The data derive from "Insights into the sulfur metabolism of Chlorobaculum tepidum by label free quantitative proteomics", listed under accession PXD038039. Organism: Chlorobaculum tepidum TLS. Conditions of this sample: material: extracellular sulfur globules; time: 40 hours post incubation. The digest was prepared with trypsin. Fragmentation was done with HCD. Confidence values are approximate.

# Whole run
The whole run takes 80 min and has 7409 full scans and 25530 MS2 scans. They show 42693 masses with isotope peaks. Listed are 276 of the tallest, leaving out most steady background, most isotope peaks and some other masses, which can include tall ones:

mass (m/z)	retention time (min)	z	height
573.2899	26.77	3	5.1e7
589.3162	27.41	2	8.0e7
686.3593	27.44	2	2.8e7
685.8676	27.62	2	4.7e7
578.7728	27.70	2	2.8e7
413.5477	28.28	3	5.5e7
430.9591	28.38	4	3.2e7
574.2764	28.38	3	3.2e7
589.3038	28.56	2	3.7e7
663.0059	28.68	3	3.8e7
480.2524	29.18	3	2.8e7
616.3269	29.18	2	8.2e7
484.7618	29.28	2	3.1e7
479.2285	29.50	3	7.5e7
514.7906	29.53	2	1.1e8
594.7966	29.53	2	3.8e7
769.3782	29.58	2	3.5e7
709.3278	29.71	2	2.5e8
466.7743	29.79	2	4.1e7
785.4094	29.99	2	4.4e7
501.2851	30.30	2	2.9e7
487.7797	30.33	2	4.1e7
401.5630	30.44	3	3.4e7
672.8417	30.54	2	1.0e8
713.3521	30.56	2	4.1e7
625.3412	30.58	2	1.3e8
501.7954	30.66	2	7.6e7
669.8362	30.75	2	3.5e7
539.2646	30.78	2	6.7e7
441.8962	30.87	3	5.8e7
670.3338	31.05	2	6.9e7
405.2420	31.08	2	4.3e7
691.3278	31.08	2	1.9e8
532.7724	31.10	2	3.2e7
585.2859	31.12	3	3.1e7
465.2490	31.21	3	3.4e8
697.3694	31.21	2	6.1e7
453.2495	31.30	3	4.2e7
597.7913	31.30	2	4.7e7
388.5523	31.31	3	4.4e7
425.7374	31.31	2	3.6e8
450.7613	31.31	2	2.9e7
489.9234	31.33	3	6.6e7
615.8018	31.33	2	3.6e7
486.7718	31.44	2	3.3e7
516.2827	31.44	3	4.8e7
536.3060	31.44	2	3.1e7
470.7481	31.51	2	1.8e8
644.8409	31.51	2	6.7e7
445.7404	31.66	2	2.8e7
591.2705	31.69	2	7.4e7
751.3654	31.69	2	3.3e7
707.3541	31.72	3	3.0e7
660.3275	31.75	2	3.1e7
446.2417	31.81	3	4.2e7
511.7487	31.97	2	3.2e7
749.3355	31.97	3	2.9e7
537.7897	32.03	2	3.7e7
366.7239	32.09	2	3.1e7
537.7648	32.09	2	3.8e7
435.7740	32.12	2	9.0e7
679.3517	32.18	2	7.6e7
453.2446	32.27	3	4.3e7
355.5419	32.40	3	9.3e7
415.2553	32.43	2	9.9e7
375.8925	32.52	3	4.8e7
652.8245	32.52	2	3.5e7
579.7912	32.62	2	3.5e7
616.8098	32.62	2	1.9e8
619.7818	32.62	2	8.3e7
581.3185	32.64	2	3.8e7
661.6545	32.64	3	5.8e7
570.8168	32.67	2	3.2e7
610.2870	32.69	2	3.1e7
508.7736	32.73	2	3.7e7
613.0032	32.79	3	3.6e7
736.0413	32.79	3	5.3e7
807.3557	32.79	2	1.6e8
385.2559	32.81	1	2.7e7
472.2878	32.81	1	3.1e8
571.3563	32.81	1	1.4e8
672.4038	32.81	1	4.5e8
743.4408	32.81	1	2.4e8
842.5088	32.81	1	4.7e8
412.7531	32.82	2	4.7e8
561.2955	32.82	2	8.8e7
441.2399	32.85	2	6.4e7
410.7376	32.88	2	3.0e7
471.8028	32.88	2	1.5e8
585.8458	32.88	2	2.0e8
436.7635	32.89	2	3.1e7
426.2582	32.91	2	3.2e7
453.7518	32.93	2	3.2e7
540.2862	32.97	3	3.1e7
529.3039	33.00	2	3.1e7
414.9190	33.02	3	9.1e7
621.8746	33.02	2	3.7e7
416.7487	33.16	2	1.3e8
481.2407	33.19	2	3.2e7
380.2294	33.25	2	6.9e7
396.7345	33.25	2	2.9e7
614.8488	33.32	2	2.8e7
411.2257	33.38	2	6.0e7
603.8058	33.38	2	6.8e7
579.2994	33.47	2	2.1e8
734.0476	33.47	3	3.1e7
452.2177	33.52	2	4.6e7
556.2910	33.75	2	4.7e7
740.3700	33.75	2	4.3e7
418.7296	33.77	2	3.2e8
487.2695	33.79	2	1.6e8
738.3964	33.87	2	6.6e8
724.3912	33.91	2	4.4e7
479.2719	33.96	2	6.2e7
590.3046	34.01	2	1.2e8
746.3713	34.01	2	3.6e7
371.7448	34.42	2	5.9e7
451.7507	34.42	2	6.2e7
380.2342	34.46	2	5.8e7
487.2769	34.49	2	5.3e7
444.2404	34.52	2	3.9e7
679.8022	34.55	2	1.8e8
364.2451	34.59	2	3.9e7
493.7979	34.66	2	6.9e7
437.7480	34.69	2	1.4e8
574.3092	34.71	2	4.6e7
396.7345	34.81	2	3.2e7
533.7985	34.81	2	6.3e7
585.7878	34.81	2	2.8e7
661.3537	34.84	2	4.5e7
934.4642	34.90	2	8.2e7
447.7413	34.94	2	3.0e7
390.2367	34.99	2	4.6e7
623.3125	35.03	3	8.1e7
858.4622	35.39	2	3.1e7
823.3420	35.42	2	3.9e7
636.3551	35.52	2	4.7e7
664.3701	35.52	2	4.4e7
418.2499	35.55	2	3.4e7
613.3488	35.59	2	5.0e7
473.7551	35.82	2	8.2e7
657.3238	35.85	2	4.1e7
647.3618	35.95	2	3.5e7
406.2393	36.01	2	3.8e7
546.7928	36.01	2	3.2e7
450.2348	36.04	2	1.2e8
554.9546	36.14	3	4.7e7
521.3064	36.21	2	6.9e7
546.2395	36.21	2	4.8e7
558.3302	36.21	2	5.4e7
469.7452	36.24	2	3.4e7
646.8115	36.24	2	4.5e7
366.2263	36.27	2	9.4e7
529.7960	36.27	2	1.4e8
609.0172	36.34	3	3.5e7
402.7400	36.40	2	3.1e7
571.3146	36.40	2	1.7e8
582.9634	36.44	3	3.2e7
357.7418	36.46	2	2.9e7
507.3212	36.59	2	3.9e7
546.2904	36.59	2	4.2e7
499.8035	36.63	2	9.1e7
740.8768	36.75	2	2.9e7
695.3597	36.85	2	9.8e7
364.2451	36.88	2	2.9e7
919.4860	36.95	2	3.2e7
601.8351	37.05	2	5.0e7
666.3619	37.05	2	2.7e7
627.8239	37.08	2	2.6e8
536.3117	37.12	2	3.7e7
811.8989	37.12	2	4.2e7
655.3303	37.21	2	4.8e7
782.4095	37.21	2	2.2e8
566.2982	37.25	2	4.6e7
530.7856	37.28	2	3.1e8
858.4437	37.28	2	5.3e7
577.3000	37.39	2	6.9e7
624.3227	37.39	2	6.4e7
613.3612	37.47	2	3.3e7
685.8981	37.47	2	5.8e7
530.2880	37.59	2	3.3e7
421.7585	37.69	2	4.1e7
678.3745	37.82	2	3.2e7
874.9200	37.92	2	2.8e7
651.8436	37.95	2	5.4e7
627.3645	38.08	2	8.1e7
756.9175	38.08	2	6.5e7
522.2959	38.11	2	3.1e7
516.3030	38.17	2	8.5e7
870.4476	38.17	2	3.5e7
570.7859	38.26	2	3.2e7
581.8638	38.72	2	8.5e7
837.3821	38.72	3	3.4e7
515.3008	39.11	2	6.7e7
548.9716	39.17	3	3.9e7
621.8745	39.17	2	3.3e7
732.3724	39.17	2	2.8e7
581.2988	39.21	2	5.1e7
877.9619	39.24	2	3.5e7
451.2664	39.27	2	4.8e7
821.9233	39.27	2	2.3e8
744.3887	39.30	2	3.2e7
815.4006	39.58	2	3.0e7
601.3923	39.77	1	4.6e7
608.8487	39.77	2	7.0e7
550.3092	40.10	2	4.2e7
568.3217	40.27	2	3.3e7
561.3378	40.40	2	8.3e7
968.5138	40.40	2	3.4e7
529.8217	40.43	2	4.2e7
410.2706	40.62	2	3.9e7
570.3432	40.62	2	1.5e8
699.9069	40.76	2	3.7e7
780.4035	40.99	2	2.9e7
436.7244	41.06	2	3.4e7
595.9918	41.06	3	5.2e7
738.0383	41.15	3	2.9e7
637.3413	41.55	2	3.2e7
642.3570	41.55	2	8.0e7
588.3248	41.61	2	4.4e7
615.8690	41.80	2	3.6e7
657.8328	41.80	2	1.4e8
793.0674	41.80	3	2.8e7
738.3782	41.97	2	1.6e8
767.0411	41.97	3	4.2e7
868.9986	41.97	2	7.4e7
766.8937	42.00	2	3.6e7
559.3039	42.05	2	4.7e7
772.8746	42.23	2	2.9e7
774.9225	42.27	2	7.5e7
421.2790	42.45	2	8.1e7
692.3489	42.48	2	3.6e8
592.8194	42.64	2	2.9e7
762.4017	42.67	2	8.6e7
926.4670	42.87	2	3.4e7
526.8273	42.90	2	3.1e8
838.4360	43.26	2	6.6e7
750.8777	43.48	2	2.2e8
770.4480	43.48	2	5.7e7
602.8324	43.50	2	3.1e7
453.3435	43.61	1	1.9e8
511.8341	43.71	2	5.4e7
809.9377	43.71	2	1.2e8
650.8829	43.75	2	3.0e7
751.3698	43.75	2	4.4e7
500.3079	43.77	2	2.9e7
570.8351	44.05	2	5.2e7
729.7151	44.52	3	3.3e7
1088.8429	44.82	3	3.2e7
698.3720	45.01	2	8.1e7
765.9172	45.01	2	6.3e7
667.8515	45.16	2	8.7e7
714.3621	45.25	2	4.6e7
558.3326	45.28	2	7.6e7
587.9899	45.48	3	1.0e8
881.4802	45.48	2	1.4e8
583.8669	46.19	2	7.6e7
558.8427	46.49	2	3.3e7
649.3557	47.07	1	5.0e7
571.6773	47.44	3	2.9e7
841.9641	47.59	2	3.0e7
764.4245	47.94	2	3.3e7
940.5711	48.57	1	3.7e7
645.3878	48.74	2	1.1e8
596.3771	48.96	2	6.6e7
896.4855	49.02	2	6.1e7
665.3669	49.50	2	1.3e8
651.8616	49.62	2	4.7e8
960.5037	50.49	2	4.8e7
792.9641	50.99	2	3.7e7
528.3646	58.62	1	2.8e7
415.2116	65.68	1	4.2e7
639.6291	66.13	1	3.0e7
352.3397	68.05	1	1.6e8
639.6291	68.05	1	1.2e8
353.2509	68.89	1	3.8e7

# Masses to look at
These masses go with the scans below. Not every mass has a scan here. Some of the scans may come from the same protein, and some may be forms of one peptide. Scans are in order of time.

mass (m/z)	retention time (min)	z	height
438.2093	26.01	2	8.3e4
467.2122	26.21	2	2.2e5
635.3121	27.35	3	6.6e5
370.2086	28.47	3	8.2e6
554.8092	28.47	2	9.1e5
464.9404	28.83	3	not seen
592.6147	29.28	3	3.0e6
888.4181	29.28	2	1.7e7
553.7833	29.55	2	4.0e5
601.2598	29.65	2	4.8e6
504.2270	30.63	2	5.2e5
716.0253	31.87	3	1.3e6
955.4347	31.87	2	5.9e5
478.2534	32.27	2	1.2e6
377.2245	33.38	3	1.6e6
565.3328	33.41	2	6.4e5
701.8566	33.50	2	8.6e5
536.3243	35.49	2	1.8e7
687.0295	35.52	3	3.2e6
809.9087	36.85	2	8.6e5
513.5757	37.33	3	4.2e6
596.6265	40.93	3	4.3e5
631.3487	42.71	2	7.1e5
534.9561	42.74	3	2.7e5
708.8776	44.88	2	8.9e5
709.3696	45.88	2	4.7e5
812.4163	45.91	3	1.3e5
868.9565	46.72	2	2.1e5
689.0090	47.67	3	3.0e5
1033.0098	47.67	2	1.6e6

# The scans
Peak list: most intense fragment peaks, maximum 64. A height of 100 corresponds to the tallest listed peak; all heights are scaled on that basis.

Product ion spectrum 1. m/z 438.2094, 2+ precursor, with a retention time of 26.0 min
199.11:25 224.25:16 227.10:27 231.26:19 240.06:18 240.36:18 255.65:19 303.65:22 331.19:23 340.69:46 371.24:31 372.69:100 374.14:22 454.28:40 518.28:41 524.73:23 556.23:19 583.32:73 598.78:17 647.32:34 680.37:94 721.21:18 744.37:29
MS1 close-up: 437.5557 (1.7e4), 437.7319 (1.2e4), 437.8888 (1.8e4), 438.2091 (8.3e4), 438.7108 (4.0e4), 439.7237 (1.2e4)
Explained peaks: 371.24 y3+ +PVR; 518.28 y4+ +M[Oxidation]; 647.32 y5+ +E; 744.37 y6+ +P; 372.69 y6++; 454.28 y4-CH4SO+; 583.32 y5-CH4SO+; 680.37 y6-CH4SO+; 340.69 y6-CH4SO++; 374.14 int(PEM[Oxidation])
Best match: MPEM[Oxidation]PVR
ID confidence: 99%

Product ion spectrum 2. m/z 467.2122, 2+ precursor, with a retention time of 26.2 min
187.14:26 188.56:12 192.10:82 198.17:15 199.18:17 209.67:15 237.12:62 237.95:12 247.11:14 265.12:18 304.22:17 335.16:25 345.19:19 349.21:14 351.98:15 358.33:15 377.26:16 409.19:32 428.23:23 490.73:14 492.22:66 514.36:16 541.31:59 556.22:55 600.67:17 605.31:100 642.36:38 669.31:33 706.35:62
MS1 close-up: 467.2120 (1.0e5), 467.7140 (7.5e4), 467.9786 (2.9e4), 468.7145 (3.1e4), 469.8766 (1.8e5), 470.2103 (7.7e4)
Explained peaks: 409.19 y3+ +M[Oxidation]SR; 556.22 y4+ +M[Oxidation]; 669.31 y5+ +L; 335.16 y5++; 265.12 b2+ +YT; 345.19 y3-CH4SO+; 492.22 y4-CH4SO+; 605.31 y5-CH4SO+; 706.35 y6-CH4SO+; 247.11 b2-H2O+; 237.12 a2+
Best match: YTLM[Oxidation]M[Oxidation]SR
ID confidence: 98%

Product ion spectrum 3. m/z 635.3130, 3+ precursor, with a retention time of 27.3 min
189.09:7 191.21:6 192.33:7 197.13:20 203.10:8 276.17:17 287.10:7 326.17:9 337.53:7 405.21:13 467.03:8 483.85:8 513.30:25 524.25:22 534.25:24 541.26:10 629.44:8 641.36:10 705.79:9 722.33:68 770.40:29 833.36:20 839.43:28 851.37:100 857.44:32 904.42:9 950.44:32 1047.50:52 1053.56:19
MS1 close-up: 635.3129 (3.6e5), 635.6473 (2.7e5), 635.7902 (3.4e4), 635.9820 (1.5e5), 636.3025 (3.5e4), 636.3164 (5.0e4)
Explained peaks: 276.17 y2+ +TR; 405.21 y3+ +E; 534.25 y4+ +E; 722.33 y6+ +ST; 851.37 y7+ +E; 950.44 y8+ +V; 1047.50 y9+ +P; 524.25 y9++; 513.30 b5+; 641.36 b6+ +Q; 770.40 b7+ +E; 857.44 b8+ +S; 1053.56 b10+ +PV; 833.36 y7-H2O+; 839.43 b8-H2O+; 189.09 int(TS); 197.13 int(PV); 326.17 int(PVE); 541.26 int(PVQES)
Best match: KTSPVQESPVESTEETR
ID confidence: 99%

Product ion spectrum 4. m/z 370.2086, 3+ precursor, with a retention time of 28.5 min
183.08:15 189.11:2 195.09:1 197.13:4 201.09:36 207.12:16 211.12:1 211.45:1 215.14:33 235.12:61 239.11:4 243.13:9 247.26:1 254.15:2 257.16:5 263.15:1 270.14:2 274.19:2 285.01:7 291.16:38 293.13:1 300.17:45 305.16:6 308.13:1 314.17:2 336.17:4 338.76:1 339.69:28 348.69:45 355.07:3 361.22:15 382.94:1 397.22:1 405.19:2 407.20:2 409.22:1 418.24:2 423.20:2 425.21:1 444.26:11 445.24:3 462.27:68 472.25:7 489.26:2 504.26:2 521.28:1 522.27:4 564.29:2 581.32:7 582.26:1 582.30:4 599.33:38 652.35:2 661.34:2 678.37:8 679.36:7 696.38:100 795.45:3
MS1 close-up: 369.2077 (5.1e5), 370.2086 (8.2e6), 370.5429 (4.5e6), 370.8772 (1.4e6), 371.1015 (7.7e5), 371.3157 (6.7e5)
Explained peaks: 274.19 y2+ +VR; 361.22 y3+ +S; 462.27 y4+ +T; 599.33 y5+ +H; 300.17 y5++; 696.38 y6+ +P; 348.69 y6++; 795.45 y7+ +V; 243.13 b2+ +LE; 314.17 b3+ +A; 257.16 y2-NH3+; 444.26 y4-H2O+; 445.24 y4-NH3+; 581.32 y5-H2O+; 582.30 y5-NH3+; 291.16 y5-H2O++; 678.37 y6-H2O+; 679.36 y6-NH3+; 339.69 y6-H2O++; 489.26 y9-H2O++; 215.14 a2+; 183.08 int(EA-H2O); 197.13 int(VP); 201.09 int(EA); 207.12 int(PH-CO); 211.12 int(HT-CO); 235.12 int(PH); 239.11 int(HT); 336.17 int(PHT); 423.20 int(PHTS); 425.21 int(HTSV); 522.27 int(PHTSV)
Best match: LEAVPHTSVR
ID confidence: 99%

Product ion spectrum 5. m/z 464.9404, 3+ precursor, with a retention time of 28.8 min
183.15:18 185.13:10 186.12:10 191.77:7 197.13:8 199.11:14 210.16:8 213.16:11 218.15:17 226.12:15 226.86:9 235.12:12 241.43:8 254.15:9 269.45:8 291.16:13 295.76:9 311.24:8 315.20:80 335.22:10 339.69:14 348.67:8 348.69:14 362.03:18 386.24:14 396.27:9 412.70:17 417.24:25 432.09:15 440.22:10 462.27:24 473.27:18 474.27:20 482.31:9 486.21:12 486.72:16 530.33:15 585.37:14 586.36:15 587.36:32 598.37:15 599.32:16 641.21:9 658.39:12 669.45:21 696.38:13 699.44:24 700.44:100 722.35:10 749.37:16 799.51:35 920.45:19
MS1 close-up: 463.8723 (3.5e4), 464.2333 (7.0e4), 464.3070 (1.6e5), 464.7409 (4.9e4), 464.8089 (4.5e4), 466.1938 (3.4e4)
Against scan 4, this peptide measures about 284.20 Da heavier. Shared peaks include that scan's y4+, y5+, y6+ and y6++. Moved by the same mass: scan 4's b3+ to 598.37 (b5+ here).
Explained peaks: 462.27 y4+; 599.32 y5+ +H; 696.38 y6+ +P; 348.69 y6++; 598.37 b5+; 291.16 y5-H2O++; 339.69 y6-H2O++
Best match: KRLEAVPHTSVR
ID confidence: 90%
Further peaks fit a co-eluting peptide: KVIISAPAK, charge 2, m/z 463.81; its peaks: 218.15 y2+; 315.20 y3+; 386.24 y4+; 473.27 y5+; 699.44 y7+

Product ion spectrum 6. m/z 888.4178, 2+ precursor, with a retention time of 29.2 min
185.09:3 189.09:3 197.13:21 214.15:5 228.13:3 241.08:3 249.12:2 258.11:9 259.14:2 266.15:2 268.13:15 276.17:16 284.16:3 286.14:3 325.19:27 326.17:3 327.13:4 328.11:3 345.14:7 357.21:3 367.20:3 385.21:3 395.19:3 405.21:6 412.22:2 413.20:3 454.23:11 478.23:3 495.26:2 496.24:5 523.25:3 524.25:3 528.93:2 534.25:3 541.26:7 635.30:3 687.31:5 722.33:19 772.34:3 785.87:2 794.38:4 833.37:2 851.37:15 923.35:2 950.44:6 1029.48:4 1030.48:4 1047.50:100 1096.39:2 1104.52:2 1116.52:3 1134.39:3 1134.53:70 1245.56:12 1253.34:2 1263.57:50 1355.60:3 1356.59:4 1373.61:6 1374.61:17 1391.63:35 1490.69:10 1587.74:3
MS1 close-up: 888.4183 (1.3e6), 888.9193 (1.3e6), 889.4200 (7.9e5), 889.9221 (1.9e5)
Compared with scan 3, this peptide measures about 128.10 Da lighter. Shared peaks include scan 3's y2+, y3+, y4+, y6+, y7+, y8+, y9+ and y9++. Shifted by that mass: that scan's b5+ to 385.21 (b4+ here).
Explained peaks: 276.17 y2+ +TR; 405.21 y3+ +E; 534.25 y4+ +E; 635.30 y5+ +T; 722.33 y6+ +S; 851.37 y7+ +E; 950.44 y8+ +V; 1047.50 y9+ +P; 524.25 y9++; 1134.53 y10+ +S; 1263.57 y11+ +E; 1391.63 y12+ +Q; 1490.69 y13+ +V; 1587.74 y14+ +P; 794.38 y14++; 189.09 b2+ +TS; 286.14 b3+ +P; 385.21 b4+ +V; 259.14 y2-NH3+; 833.37 y7-H2O+; 1029.48 y9-H2O+; 1030.48 y9-NH3+; 1116.52 y10-H2O+; 1245.56 y11-H2O+; 1373.61 y12-H2O+; 1374.61 y12-NH3+; 687.31 y12-H2O++; 785.87 y14-NH3++; 268.13 b3-H2O+; 367.20 b4-H2O+; 495.26 b5-H2O+; 496.24 b5-NH3+; 357.21 a4+; 185.09 int(SP); 197.13 int(PV); 228.13 int(VQ); 258.11 int(QE); 266.15 int(SPV-H2O); 284.16 int(SPV); 325.19 int(PVQ); 326.17 int(PVE); 327.13 int(QES-H2O); 345.14 int(QES); 412.22 int(SPVQ); 413.20 int(ESPV); 454.23 int(PVQE); 541.26 int(PVQES)
Best match: TSPVQESPVESTEETR
ID confidence: 99%

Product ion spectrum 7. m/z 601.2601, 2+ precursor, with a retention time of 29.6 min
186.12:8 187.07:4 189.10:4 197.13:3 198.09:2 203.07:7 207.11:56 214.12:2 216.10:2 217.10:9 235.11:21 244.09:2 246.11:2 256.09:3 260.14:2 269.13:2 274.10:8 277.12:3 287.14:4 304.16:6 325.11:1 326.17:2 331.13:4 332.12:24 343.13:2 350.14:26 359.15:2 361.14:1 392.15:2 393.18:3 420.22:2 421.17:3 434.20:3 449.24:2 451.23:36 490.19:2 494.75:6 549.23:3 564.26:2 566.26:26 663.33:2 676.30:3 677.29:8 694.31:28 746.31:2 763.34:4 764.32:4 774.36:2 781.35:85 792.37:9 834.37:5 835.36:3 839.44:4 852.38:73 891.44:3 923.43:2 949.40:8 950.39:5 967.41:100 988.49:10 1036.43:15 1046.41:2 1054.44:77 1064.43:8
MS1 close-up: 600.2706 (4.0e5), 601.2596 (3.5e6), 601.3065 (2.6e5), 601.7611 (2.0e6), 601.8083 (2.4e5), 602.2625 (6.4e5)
Explained peaks: 304.16 y2+ +ER; 451.23 y3+ +F; 566.26 y4+ +D; 694.31 y5+ +Q; 781.35 y6+ +S; 852.38 y7+ +A; 967.41 y8+ +D; 1054.44 y9+ +S; 235.11 b2+ +FS; 350.14 b3+ +D; 421.17 b4+ +A; 287.14 y2-NH3+; 434.20 y3-NH3+; 549.23 y4-NH3+; 676.30 y5-H2O+; 677.29 y5-NH3+; 763.34 y6-H2O+; 764.32 y6-NH3+; 834.37 y7-H2O+; 835.36 y7-NH3+; 949.40 y8-H2O+; 950.39 y8-NH3+; 1036.43 y9-H2O+; 217.10 b2-H2O+; 332.12 b3-H2O+; 490.19 b5-H2O+; 207.11 a2+; 393.18 a4+; 187.07 int(DA); 198.09 int(SQ-H2O); 203.07 int(SD); 216.10 int(SQ); 244.09 int(QD); 256.09 int(SDA-H2O); 274.10 int(SDA); 277.12 int(FE); 331.13 int(SQD); 361.14 int(SDAS); 392.15 int(DFE)
Best match: FSDASQDFER
ID confidence: 99%

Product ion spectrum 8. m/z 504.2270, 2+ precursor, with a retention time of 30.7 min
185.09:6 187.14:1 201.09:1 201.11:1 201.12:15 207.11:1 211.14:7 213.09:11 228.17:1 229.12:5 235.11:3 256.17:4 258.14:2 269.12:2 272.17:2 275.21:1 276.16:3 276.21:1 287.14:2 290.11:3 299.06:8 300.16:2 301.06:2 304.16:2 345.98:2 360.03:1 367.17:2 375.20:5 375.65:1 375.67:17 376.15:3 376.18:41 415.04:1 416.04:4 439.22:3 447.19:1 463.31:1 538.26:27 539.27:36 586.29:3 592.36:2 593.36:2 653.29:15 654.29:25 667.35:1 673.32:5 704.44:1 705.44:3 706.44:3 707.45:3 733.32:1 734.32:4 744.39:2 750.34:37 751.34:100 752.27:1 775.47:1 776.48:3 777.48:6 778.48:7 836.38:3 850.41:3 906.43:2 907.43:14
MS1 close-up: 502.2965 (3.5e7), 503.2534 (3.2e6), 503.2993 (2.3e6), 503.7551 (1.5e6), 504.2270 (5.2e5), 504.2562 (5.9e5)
Explained peaks: 276.16 y2+ +EK; 439.22 y3+ +Y; 586.29 y4+ +F; 673.32 y5+ +S; 836.38 y6+ +Y; 258.14 y2-H2O+
Best match: GNYSFYEK
ID confidence: 90%
Further peaks fit a co-eluting peptide: VGVPDYAER, charge 2, m/z 503.25; its peaks: 256.17 b3+; 304.16 y2+; 375.20 y3+; 538.26 y4+; 653.29 y5+; 750.34 y6+; 906.43 y8+

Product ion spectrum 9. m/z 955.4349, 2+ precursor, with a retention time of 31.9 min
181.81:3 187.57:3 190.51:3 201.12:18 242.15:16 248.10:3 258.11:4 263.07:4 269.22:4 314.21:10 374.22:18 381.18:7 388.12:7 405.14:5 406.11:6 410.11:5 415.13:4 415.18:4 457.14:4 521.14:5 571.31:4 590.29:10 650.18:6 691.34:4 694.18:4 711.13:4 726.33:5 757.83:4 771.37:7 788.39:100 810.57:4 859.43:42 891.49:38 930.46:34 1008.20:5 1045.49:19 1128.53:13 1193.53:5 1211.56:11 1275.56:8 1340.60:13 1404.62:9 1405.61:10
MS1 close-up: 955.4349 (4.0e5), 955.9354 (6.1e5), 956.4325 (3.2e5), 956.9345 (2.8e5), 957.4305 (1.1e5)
Explained peaks: 374.22 y3+ +AQR; 590.29 y5+ +SE; 691.34 y6+ +T; 788.39 y7+ +P; 859.43 y8+ +A; 930.46 y9+ +A; 1045.49 y10+ +D; 201.12 b2+ +SI; 314.21 b3+ +L; 571.31 b5+ +QE; 771.37 y7-NH3+; 1128.53 y11-CH4SO+; 1275.56 y12-CH4SO+; 242.15 int(LQ); 258.11 int(QE); 263.07 int(M[Oxidation]D); 405.14 int(QEM[Oxidation]); 410.11 int(M[Oxidation]M[Oxidation]D); 415.18 int(PTSE)
Best match: SILQEM[Oxidation]M[Oxidation]DAAPTSEAQR
ID confidence: 99%

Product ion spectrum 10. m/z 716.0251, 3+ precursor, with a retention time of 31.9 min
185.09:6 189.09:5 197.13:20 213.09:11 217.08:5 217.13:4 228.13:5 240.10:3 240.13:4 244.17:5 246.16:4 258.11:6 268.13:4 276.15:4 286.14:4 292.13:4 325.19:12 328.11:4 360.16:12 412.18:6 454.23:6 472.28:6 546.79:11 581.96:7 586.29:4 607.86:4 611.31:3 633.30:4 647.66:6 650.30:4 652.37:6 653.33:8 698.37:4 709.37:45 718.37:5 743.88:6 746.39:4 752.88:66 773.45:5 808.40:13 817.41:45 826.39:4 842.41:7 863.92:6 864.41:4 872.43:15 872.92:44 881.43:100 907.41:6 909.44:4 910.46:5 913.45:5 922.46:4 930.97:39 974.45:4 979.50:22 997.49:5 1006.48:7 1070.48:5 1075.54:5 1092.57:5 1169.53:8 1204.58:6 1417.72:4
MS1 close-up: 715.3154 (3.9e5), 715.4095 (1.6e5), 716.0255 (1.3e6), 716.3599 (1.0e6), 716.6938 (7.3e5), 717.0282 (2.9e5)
Relative to scan 6, this peptide measures about 370.23 Da heavier. Recurring here: that scan's b2+ and b3+. Moved by the same mass, divided by the ion's charge: scan 6's y6+ to 1092.57 (y9+ here), y9++ to 709.37 (y12++ here), y14++ to 979.50 (y17++ here).
Explained peaks: 1092.57 y9+; 546.79 y9++; 611.31 y10++ +E; 709.37 y12++ +PV; 752.88 y13++ +S; 817.41 y14++ +E; 881.43 y15++ +Q; 930.97 y16++ +V; 979.50 y17++ +P; 653.33 y17+++; 189.09 b2+ +TS; 286.14 b3+ +P; 826.39 b8+; 1075.54 y9-NH3+; 1204.58 y10-NH3+; 743.88 y13-H2O++; 808.40 y14-H2O++; 872.43 y15-H2O++; 872.92 y15-NH3++; 922.46 y16-NH3++; 268.13 b3-H2O+; 185.09 int(SP); 197.13 int(PV); 217.08 int(ES); 228.13 int(VQ); 240.10 int(QE-H2O); 258.11 int(QE); 325.19 int(PVQ); 454.23 int(PVQE)
Best match: TSPVQESPVESTEETRLTR
ID confidence: 99%

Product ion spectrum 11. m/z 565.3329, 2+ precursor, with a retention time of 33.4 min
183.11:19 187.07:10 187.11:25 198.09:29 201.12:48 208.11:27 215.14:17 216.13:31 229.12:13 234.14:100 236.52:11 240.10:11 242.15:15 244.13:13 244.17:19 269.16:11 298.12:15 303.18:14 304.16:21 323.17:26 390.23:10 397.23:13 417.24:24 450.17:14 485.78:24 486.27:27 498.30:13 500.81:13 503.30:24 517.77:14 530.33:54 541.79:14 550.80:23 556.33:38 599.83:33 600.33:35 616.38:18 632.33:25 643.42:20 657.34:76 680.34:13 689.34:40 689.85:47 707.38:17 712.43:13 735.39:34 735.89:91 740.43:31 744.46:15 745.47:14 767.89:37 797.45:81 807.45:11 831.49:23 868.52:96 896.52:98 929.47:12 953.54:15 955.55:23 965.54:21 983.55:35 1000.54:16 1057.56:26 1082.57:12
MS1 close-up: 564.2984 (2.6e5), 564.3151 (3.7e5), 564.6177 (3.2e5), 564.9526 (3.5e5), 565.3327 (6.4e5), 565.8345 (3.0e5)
Explained peaks: 234.14 y2+ +SK; 390.23 y4+ +GV; 500.81 y9++; 229.12 b2+ +EV; 498.30 b4+ +LR; 740.43 b6+ +LE; 797.45 b7+ +G; 896.52 b8+ +V; 983.55 b9+ +S; 216.13 y2-H2O+; 965.54 b9-H2O+; 201.12 a2+; 712.43 a6+; 868.52 a8+; 955.55 a9+; 556.33 parent-H2O++; 244.13 int(GVS)
Best match: EVLRLEGVSK
ID confidence: 99%

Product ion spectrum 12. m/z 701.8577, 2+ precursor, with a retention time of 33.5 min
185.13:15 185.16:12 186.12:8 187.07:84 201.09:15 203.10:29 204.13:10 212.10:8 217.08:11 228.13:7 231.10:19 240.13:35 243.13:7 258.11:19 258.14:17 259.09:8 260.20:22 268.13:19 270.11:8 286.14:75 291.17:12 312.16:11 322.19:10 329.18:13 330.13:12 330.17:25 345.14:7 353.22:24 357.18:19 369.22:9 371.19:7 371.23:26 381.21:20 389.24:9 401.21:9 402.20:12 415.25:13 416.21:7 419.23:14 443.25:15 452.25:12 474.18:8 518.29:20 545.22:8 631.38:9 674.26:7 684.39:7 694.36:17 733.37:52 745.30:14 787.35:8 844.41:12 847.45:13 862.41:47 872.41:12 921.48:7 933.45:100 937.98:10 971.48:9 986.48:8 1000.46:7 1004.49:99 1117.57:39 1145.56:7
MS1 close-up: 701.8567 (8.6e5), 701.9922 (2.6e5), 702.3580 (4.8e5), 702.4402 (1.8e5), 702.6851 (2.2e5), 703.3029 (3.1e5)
Explained peaks: 260.20 y2+ +LK; 389.24 y3+ +E; 518.29 y4+ +E; 733.37 y7+ +GSA; 862.41 y8+ +E; 933.45 y9+ +A; 1004.49 y10+ +A; 1117.57 y11+ +I; 187.07 b2+ +EG; 286.14 b3+ +V; 371.23 y3-H2O+; 986.48 y10-H2O+; 268.13 b3-H2O+; 381.21 b4-H2O+; 452.25 b5-H2O+; 258.14 a3+; 185.13 int(IA); 201.09 int(AE); 231.10 int(EE-CO); 243.13 int(EL); 258.11 int(AEG); 259.09 int(EE); 330.13 int(AEE); 345.14 int(AEGS)
Best match: EGVIAAEGSAEELK
ID confidence: 99%

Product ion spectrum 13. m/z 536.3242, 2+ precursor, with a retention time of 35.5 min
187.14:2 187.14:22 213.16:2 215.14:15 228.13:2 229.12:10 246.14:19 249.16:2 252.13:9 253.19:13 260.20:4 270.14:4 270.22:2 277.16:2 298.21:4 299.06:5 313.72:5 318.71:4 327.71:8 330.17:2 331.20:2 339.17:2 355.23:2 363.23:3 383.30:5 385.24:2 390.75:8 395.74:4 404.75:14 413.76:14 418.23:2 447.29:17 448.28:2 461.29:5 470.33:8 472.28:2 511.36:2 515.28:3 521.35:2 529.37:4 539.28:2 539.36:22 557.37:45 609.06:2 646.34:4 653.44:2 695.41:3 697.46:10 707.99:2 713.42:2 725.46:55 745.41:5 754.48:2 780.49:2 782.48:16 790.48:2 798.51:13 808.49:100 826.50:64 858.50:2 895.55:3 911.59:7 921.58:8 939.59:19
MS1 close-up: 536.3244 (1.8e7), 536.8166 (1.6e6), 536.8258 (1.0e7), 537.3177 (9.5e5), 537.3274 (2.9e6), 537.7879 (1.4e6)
Explained peaks: 213.16 b2+ +LV; 355.23 b4+ +AA; 725.46 b8+; 330.17 y3-NH3+; 697.46 a8+
Best match: LVAAIISGAEK
ID confidence: 75%
Close rivals: anything else - 25%
Further peaks fit a co-eluting peptide: TLIVVESPSK, charge 2, m/z 536.82; its peaks: 215.14 b2+; 331.20 y3+; 418.23 y4+; 646.34 y6+; 745.41 y7+; 858.50 y8+

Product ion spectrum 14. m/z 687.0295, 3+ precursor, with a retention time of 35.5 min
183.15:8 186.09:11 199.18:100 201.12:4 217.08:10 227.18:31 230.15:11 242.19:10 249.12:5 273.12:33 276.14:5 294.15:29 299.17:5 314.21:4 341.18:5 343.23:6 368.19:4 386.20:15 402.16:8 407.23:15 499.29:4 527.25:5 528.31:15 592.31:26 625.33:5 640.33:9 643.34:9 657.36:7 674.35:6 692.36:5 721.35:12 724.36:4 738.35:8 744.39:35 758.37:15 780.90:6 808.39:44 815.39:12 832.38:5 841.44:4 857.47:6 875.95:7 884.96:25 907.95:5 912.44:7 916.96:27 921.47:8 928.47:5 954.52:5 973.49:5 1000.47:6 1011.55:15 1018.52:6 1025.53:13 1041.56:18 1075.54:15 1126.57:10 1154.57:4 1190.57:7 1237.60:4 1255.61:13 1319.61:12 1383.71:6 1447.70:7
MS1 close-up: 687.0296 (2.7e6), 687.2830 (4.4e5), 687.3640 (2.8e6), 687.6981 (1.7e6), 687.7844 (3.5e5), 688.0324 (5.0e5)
Explained peaks: 294.15 y2+ +M[Oxidation]K; 407.23 y3+ +I; 592.31 y5+ +GQ; 721.35 y6+ +E; 808.39 y7+ +S; 921.47 y8+ +I; 1018.52 y9+ +P; 1075.54 y10+ +G; 1190.57 y11+ +D; 1319.61 y12+ +E; 1447.70 y13+ +K; 724.36 y13++; 780.90 y14++ +L; 916.96 y17++ +SGQ; 973.49 y18++ +L; 227.18 b2+ +LL; 314.21 b3+ +S; 499.29 b5+ +GQ; 1041.56 b10+; 230.15 y2-CH4SO+; 276.14 y2-H2O+; 343.23 y3-CH4SO+; 528.31 y5-CH4SO+; 657.36 y6-CH4SO+; 744.39 y7-CH4SO+; 857.47 y8-CH4SO+; 954.52 y9-CH4SO+; 1011.55 y10-CH4SO+; 1126.57 y11-CH4SO+; 1255.61 y12-CH4SO+; 1383.71 y13-CH4SO+; 692.36 y13-CH4SO++; 884.96 y17-CH4SO++; 907.95 y17-H2O++; 199.18 a2+; 186.09 int(GQ); 201.12 int(LS); 217.08 int(SE); 242.19 int(LK); 273.12 int(SGQ); 299.17 int(GQL); 386.20 int(LSGQ); 402.16 int(SEGQ)
Best match: LLSGQLKEDGPISEGQIM[Oxidation]K
ID confidence: 99%

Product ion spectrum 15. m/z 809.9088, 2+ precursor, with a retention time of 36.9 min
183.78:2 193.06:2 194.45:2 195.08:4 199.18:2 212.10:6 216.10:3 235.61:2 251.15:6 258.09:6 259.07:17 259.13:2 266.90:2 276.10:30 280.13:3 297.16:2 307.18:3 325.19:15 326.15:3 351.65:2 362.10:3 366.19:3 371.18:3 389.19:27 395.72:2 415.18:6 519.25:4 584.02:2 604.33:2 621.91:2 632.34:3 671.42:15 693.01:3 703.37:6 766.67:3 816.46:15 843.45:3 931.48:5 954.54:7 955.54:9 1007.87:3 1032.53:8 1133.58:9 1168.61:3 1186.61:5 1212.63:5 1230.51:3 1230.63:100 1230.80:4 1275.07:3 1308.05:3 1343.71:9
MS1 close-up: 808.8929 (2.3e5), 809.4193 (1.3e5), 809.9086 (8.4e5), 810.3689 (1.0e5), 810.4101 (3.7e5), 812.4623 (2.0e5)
Explained peaks: 519.25 y4+; 632.34 y5+ +I; 703.37 y6+ +A; 816.46 y7+ +I; 931.48 y8+ +D; 1032.53 y9+ +T; 1133.58 y10+ +T; 1230.63 y11+ +P; 1343.71 y12+ +L; 276.10 b2+ +M[Oxidation]Q; 389.19 b3+ +L; 1212.63 y11-H2O+; 212.10 b2-CH4SO+; 258.09 b2-H2O+; 259.07 b2-NH3+; 325.19 b3-CH4SO+; 371.18 b3-H2O+; 415.18 int(PTTD)
Best match: M[Oxidation]QLPTTDIAIQTDR
ID confidence: 99%

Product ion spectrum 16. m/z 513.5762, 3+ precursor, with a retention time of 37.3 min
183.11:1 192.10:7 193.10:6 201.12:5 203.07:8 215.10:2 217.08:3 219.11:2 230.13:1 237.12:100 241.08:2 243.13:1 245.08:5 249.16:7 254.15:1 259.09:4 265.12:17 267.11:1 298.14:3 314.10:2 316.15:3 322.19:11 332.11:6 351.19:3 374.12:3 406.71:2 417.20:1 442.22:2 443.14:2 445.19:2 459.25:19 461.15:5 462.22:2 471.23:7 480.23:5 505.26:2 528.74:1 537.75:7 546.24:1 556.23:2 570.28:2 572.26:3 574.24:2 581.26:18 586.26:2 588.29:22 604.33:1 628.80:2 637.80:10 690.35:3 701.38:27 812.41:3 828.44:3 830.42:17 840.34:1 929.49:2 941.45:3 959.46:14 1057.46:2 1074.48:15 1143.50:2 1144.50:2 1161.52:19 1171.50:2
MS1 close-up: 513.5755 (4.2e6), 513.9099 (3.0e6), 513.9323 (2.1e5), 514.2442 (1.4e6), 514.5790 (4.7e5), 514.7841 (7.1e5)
Explained peaks: 322.19 y2+ +FR; 459.25 y3+ +H; 230.13 y3++; 588.29 y4+ +E; 701.38 y5+ +L; 351.19 y5++; 830.42 y6+ +E; 959.46 y7+ +E; 480.23 y7++; 1074.48 y8+ +D; 537.75 y8++; 1161.52 y9+ +S; 581.26 y9++; 637.80 y10++ +L; 265.12 b2+ +TY; 442.22 y3-NH3+; 570.28 y4-H2O+; 812.41 y6-H2O+; 406.71 y6-H2O++; 941.45 y7-H2O+; 471.23 y7-H2O++; 1057.46 y8-NH3+; 528.74 y8-H2O++; 1143.50 y9-H2O+; 572.26 y9-H2O++; 628.80 y10-H2O++; 237.12 a2+; 183.11 int(LS-H2O); 201.12 int(LS); 203.07 int(SD); 217.08 int(DE-CO); 241.08 int(EE-H2O); 243.13 int(EL); 245.08 int(DE); 259.09 int(EE); 267.11 int(EH); 298.14 int(LSD-H2O); 314.10 int(SDE-H2O); 316.15 int(LSD); 332.11 int(SDE); 374.12 int(DEE); 445.19 int(LSDE); 461.15 int(SDEE); 1144.50 y9-H2O+ 13C
Best match: TYLSDEELEHFR
ID confidence: 99%

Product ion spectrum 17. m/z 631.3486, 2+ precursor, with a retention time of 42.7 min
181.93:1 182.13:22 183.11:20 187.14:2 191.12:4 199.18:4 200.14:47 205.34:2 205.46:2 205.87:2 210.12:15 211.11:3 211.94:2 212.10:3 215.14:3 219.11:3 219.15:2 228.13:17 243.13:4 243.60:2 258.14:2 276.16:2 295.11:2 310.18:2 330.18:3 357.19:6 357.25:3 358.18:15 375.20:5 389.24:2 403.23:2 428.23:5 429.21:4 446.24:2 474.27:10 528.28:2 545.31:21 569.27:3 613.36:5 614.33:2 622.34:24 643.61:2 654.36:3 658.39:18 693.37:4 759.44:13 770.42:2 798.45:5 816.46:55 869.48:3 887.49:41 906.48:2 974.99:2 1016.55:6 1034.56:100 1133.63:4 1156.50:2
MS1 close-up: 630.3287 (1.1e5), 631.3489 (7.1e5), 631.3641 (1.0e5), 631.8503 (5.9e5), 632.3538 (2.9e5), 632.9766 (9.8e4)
Explained peaks: 403.23 y3+ +LDR; 474.27 y4+ +A; 545.31 y5+ +A; 658.39 y6+ +L; 759.44 y7+ +T; 816.46 y8+ +G; 887.49 y9+ +A; 1034.56 y10+ +F; 1133.63 y11+ +V; 228.13 b2+ +QV; 375.20 b3+ +F; 446.24 b4+ +A; 528.28 y5-NH3+; 798.45 y8-H2O+; 869.48 y9-H2O+; 1016.55 y10-H2O+; 210.12 b2-H2O+; 211.11 b2-NH3+; 357.19 b3-H2O+; 358.18 b3-NH3+; 428.23 b4-H2O+; 429.21 b4-NH3+; 770.42 b8-H2O+; 200.14 a2+; 622.34 parent-H2O++; 187.14 int(TL-CO); 191.12 int(FA-CO); 215.14 int(TL); 219.11 int(FA)
Best match: QVFAGTLAALDR
ID confidence: 99%

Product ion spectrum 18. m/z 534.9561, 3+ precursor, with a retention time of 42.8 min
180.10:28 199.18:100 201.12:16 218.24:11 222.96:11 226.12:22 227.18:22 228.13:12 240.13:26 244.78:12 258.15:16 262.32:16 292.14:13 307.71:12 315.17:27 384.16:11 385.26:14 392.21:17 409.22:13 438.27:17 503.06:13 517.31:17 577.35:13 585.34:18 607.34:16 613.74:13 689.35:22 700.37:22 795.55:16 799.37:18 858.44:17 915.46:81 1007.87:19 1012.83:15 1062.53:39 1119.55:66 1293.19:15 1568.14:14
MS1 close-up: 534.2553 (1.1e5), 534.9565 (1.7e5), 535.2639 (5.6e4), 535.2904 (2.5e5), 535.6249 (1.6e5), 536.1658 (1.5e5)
Explained peaks: 438.27 y3+ +YKK; 585.34 y4+ +F; 700.37 y5+ +D; 858.44 y7+ +SA; 915.46 y8+ +G; 1062.53 y9+ +F; 1119.55 y10+ +G; 227.18 b2+ +IL; 199.18 a2+; 201.12 int(LS); 228.13 int(GLG); 240.13 int(LSG-H2O); 258.15 int(LSG); 315.17 int(SGLG)
Best match: ILSGLGFGSADFYKK
ID confidence: 99%

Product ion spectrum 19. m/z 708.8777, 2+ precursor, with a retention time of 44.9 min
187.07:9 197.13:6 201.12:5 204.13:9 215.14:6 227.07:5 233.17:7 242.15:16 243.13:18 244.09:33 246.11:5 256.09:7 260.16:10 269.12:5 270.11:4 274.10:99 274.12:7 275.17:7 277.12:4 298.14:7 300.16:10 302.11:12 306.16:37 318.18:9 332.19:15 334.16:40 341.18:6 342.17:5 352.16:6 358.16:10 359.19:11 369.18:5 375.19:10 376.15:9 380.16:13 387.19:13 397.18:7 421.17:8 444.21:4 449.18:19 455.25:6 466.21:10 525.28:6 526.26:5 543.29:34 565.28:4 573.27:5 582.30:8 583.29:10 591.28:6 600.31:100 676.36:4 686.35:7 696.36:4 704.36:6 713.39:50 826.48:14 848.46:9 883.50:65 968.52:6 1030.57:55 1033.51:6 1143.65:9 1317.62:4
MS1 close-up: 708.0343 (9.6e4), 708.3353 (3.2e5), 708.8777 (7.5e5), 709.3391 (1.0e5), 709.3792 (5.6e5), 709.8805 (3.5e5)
Explained peaks: 204.13 y2+ +GK; 275.17 y3+ +A; 332.19 y4+ +G; 543.29 y6+ +PN; 600.31 y7+ +G; 713.39 y8+ +L; 826.48 y9+ +L; 883.50 y10+ +G; 1030.57 y11+ +F; 1143.65 y12+ +I; 274.10 b3+ +SGE; 387.19 b4+ +I; 591.28 b6+ +FG; 704.36 b7+ +L; 526.26 y6-NH3+; 583.29 y7-NH3+; 256.09 b3-H2O+; 369.18 b4-H2O+; 573.27 b6-H2O+; 686.35 b7-H2O+; 246.11 a3+; 359.19 a4+; 187.07 int(GE); 215.14 int(EI-CO); 243.13 int(EI); 269.12 int(GPN); 300.16 int(GEI); 318.18 int(IFG); 397.18 int(PNGAG)
Best match: SGEIFGLLGPNGAGK
ID confidence: 99%

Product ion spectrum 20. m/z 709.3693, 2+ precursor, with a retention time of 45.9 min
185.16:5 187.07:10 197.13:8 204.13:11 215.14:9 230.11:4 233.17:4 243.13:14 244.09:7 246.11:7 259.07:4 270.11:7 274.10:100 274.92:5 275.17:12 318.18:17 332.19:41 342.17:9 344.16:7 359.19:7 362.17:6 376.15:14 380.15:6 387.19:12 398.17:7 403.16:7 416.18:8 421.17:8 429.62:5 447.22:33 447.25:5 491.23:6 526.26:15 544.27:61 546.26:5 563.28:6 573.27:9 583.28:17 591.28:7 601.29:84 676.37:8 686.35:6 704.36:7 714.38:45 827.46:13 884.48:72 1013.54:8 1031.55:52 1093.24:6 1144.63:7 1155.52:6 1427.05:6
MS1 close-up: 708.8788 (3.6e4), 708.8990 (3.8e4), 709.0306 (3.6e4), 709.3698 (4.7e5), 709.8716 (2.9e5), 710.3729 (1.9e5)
Relative to scan 19, this peptide measures about 0.98 Da heavier. Recurring here: scan 19's b3+, b4+, b6+, b7+, y2+, y3+ and y4+. Shifted by that mass: that scan's y6+ to 544.27, y7+ to 601.29, y8+ to 714.38, y9+ to 827.46, y10+ to 884.48.
Explained peaks: 204.13 y2+ +GK; 275.17 y3+ +A; 332.19 y4+ +G; 447.22 y5+ +N[Deamidated]; 544.27 y6+ +P; 601.29 y7+ +G; 714.38 y8+ +L; 827.46 y9+ +L; 884.48 y10+ +G; 1031.55 y11+ +F; 1144.63 y12+ +I; 274.10 b3+ +SGE; 387.19 b4+ +I; 591.28 b6+ +FG; 704.36 b7+ +L; 573.27 b6-H2O+; 686.35 b7-H2O+; 246.11 a3+; 359.19 a4+; 563.28 a6+; 676.37 a7+; 187.07 int(GE); 215.14 int(EI-CO); 243.13 int(EI); 244.09 int(N[Deamidated]GA); 270.11 int(GPN[Deamidated]); 318.18 int(IFG); 398.17 int(PN[Deamidated]GAG)
Best match: SGEIFGLLGPN[Deamidated]GAGK
ID confidence: 99%

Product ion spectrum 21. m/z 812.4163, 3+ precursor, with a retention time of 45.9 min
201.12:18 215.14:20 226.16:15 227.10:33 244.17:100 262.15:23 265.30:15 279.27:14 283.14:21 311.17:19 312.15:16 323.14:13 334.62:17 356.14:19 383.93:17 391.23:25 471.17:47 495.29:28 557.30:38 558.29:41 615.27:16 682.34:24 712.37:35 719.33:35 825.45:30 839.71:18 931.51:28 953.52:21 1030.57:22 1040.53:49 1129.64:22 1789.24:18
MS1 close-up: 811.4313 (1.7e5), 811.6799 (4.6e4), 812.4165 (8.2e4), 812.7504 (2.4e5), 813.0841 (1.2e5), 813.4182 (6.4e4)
Explained peaks: 244.17 y2+ +PK; 391.23 y3+ +F; 712.37 y6+ +SFS; 825.45 y7+ +I; 1040.53 y9+ +SQ; 226.16 y2-H2O+; 215.14 a2+; 471.17 int(PEED)
Best match: LEKELQAPEEDLSQISFSFPK
ID confidence: 90%

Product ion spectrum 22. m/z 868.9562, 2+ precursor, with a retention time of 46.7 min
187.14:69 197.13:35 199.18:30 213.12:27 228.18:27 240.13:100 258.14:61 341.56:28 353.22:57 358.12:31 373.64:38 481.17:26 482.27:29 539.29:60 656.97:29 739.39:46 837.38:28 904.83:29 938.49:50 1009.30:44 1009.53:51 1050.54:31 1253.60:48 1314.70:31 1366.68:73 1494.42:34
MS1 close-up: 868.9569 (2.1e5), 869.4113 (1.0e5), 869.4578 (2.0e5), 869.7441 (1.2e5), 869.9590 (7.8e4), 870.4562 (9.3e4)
Explained peaks: 482.27 y4+; 539.29 y5+ +G; 739.39 y7+ +SL; 938.49 y9+ +AQ; 1009.53 y10+ +A; 1253.60 y12+ +ED; 1366.68 y13+ +I; 258.14 b3+ +GVT; 240.13 b3-H2O+; 353.22 b4-H2O+
Best match: GVTLIEDAAQSLGATYK
ID confidence: 99%

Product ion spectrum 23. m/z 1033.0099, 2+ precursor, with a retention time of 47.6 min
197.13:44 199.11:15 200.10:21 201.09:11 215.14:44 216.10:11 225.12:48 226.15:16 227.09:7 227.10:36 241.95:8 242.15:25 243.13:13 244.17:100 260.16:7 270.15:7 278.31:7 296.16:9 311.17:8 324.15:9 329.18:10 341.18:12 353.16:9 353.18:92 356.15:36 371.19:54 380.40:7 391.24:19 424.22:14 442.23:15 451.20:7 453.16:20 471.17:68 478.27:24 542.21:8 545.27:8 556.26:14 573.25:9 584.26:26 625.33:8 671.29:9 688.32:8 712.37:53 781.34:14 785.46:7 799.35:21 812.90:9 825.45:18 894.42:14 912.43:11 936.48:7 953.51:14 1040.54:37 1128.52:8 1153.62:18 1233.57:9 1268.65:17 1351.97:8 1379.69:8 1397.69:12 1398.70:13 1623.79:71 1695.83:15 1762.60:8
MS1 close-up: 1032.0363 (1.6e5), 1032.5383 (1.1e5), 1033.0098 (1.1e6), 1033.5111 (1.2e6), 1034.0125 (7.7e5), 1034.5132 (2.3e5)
Compared with scan 21, this peptide measures about 370.22 Da lighter. Recurring here: that scan's y2+, y3+, y6+, y7+ and y9+.
Explained peaks: 244.17 y2+ +PK; 391.24 y3+ +F; 478.27 y4+ +S; 625.33 y5+ +F; 712.37 y6+ +S; 825.45 y7+ +I; 953.51 y8+ +Q; 1040.54 y9+ +S; 1153.62 y10+ +L; 1268.65 y11+ +D; 1397.69 y12+ +E; 1623.79 y14+ +PE; 243.13 b2+ +EL; 371.19 b3+ +Q; 442.23 b4+ +A; 226.15 y2-H2O+; 936.48 y8-NH3+; 1379.69 y12-H2O+; 225.12 b2-H2O+; 353.18 b3-H2O+; 424.22 b4-H2O+; 215.14 a2+; 199.11 int(PE-CO); 200.10 int(QA); 216.10 int(SQ); 227.10 int(PE); 242.15 int(LQ); 311.17 int(LSQ-H2O); 329.18 int(LSQ); 356.15 int(PEE); 471.17 int(PEED); 584.26 int(PEEDL); 671.29 int(PEEDLS); 1398.70 y12+ 13C
Best match: ELQAPEEDLSQISFSFPK
ID confidence: 99%

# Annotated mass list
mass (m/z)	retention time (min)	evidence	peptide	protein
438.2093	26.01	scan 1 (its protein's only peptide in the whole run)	MPEM[Oxidation]PVR	nuoA (rests on one peptide)
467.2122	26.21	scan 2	YTLM[Oxidation]M[Oxidation]SR	ABC transporter, ATP-binding protein (Q8KFF2)
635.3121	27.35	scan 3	KTSPVQESPVESTEETR	DnaK suppressor protein, putative (Q8KFL4)
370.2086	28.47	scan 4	LEAVPHTSVR	DnaK suppressor protein, putative (Q8KFL4)
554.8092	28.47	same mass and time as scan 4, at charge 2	LEAVPHTSVR	DnaK suppressor protein, putative (Q8KFL4)
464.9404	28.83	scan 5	KRLEAVPHTSVR	DnaK suppressor protein, putative (Q8KFL4)
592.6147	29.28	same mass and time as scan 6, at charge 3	TSPVQESPVESTEETR	DnaK suppressor protein, putative (Q8KFL4)
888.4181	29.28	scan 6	TSPVQESPVESTEETR	DnaK suppressor protein, putative (Q8KFL4)
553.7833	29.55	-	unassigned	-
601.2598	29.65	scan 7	FSDASQDFER	ABC transporter, ATP-binding protein (Q8KFF2)
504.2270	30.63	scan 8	GNYSFYEK	ABC transporter, ATP-binding protein (Q8KFF2)
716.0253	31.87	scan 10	TSPVQESPVESTEETRLTR	DnaK suppressor protein, putative (Q8KFL4)
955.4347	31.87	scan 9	SILQEM[Oxidation]M[Oxidation]DAAPTSEAQR	ABC transporter, ATP-binding protein (Q8KFF2)
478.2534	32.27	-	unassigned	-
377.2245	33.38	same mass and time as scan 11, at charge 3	EVLRLEGVSK	ABC transporter, ATP-binding protein (Q8KFF2)
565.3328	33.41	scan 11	EVLRLEGVSK	ABC transporter, ATP-binding protein (Q8KFF2)
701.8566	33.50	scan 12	EGVIAAEGSAEELK	ABC-type drug export system, ATP-binding protein (Q8KFY6)
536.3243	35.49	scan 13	LVAAIISGAEK (uncertain)	DegT/DnrJ/EryC1/StrS family protein (Q8KDA3), if the peptide is right
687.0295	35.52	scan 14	LLSGQLKEDGPISEGQIM[Oxidation]K	ABC transporter, ATP-binding protein (Q8KFF2)
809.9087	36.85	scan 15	M[Oxidation]QLPTTDIAIQTDR	ABC-type drug export system, ATP-binding protein (Q8KFY6)
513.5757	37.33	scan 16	TYLSDEELEHFR	DnaK suppressor protein, putative (Q8KFL4)
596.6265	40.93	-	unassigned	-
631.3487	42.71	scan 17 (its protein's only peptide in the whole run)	QVFAGTLAALDR	Endonuclease/exonuclease/phosphatase domain-containing protein (Q8KDT7) (rests on one peptide)
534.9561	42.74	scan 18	ILSGLGFGSADFYKK	ABC transporter, ATP-binding protein (Q8KFF2)
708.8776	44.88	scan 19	SGEIFGLLGPNGAGK	ABC-type drug export system, ATP-binding protein (Q8KFY6)
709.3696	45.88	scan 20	SGEIFGLLGPN[Deamidated]GAGK	ABC-type drug export system, ATP-binding protein (Q8KFY6)
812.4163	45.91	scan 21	LEKELQAPEEDLSQISFSFPK	ABC transporter, ATP-binding protein (Q8KFF2)
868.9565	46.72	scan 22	GVTLIEDAAQSLGATYK	DegT/DnrJ/EryC1/StrS family protein (Q8KDA3)
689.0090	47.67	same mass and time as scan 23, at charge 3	ELQAPEEDLSQISFSFPK	ABC transporter, ATP-binding protein (Q8KFF2)
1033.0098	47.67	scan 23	ELQAPEEDLSQISFSFPK	ABC transporter, ATP-binding protein (Q8KFF2)

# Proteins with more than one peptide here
- Scans 2, 7, 8, 9, 11, 14, 18, 21 and 23: 9 peptides of ABC transporter, ATP-binding protein (CT0375, Q8KFF2). These scans cover residues 46-64, 131-140, 153-167, 250-257, 263-269, 307-327, 334-343 and 420-436 of its 651 residues.
- Scans 3, 4, 5, 6, 10 and 16: 6 peptides of DnaK suppressor protein, putative (CT0312, Q8KFL4). These scans cover residues 7-38 and 128-139 of its 147 residues.
- Scans 12, 15, 19 and 20: 3 peptides of ABC-type drug export system, ATP-binding protein (CT0184, Q8KFY6). These scans cover residues 1-14, 34-48 and 216-229 of its 269 residues.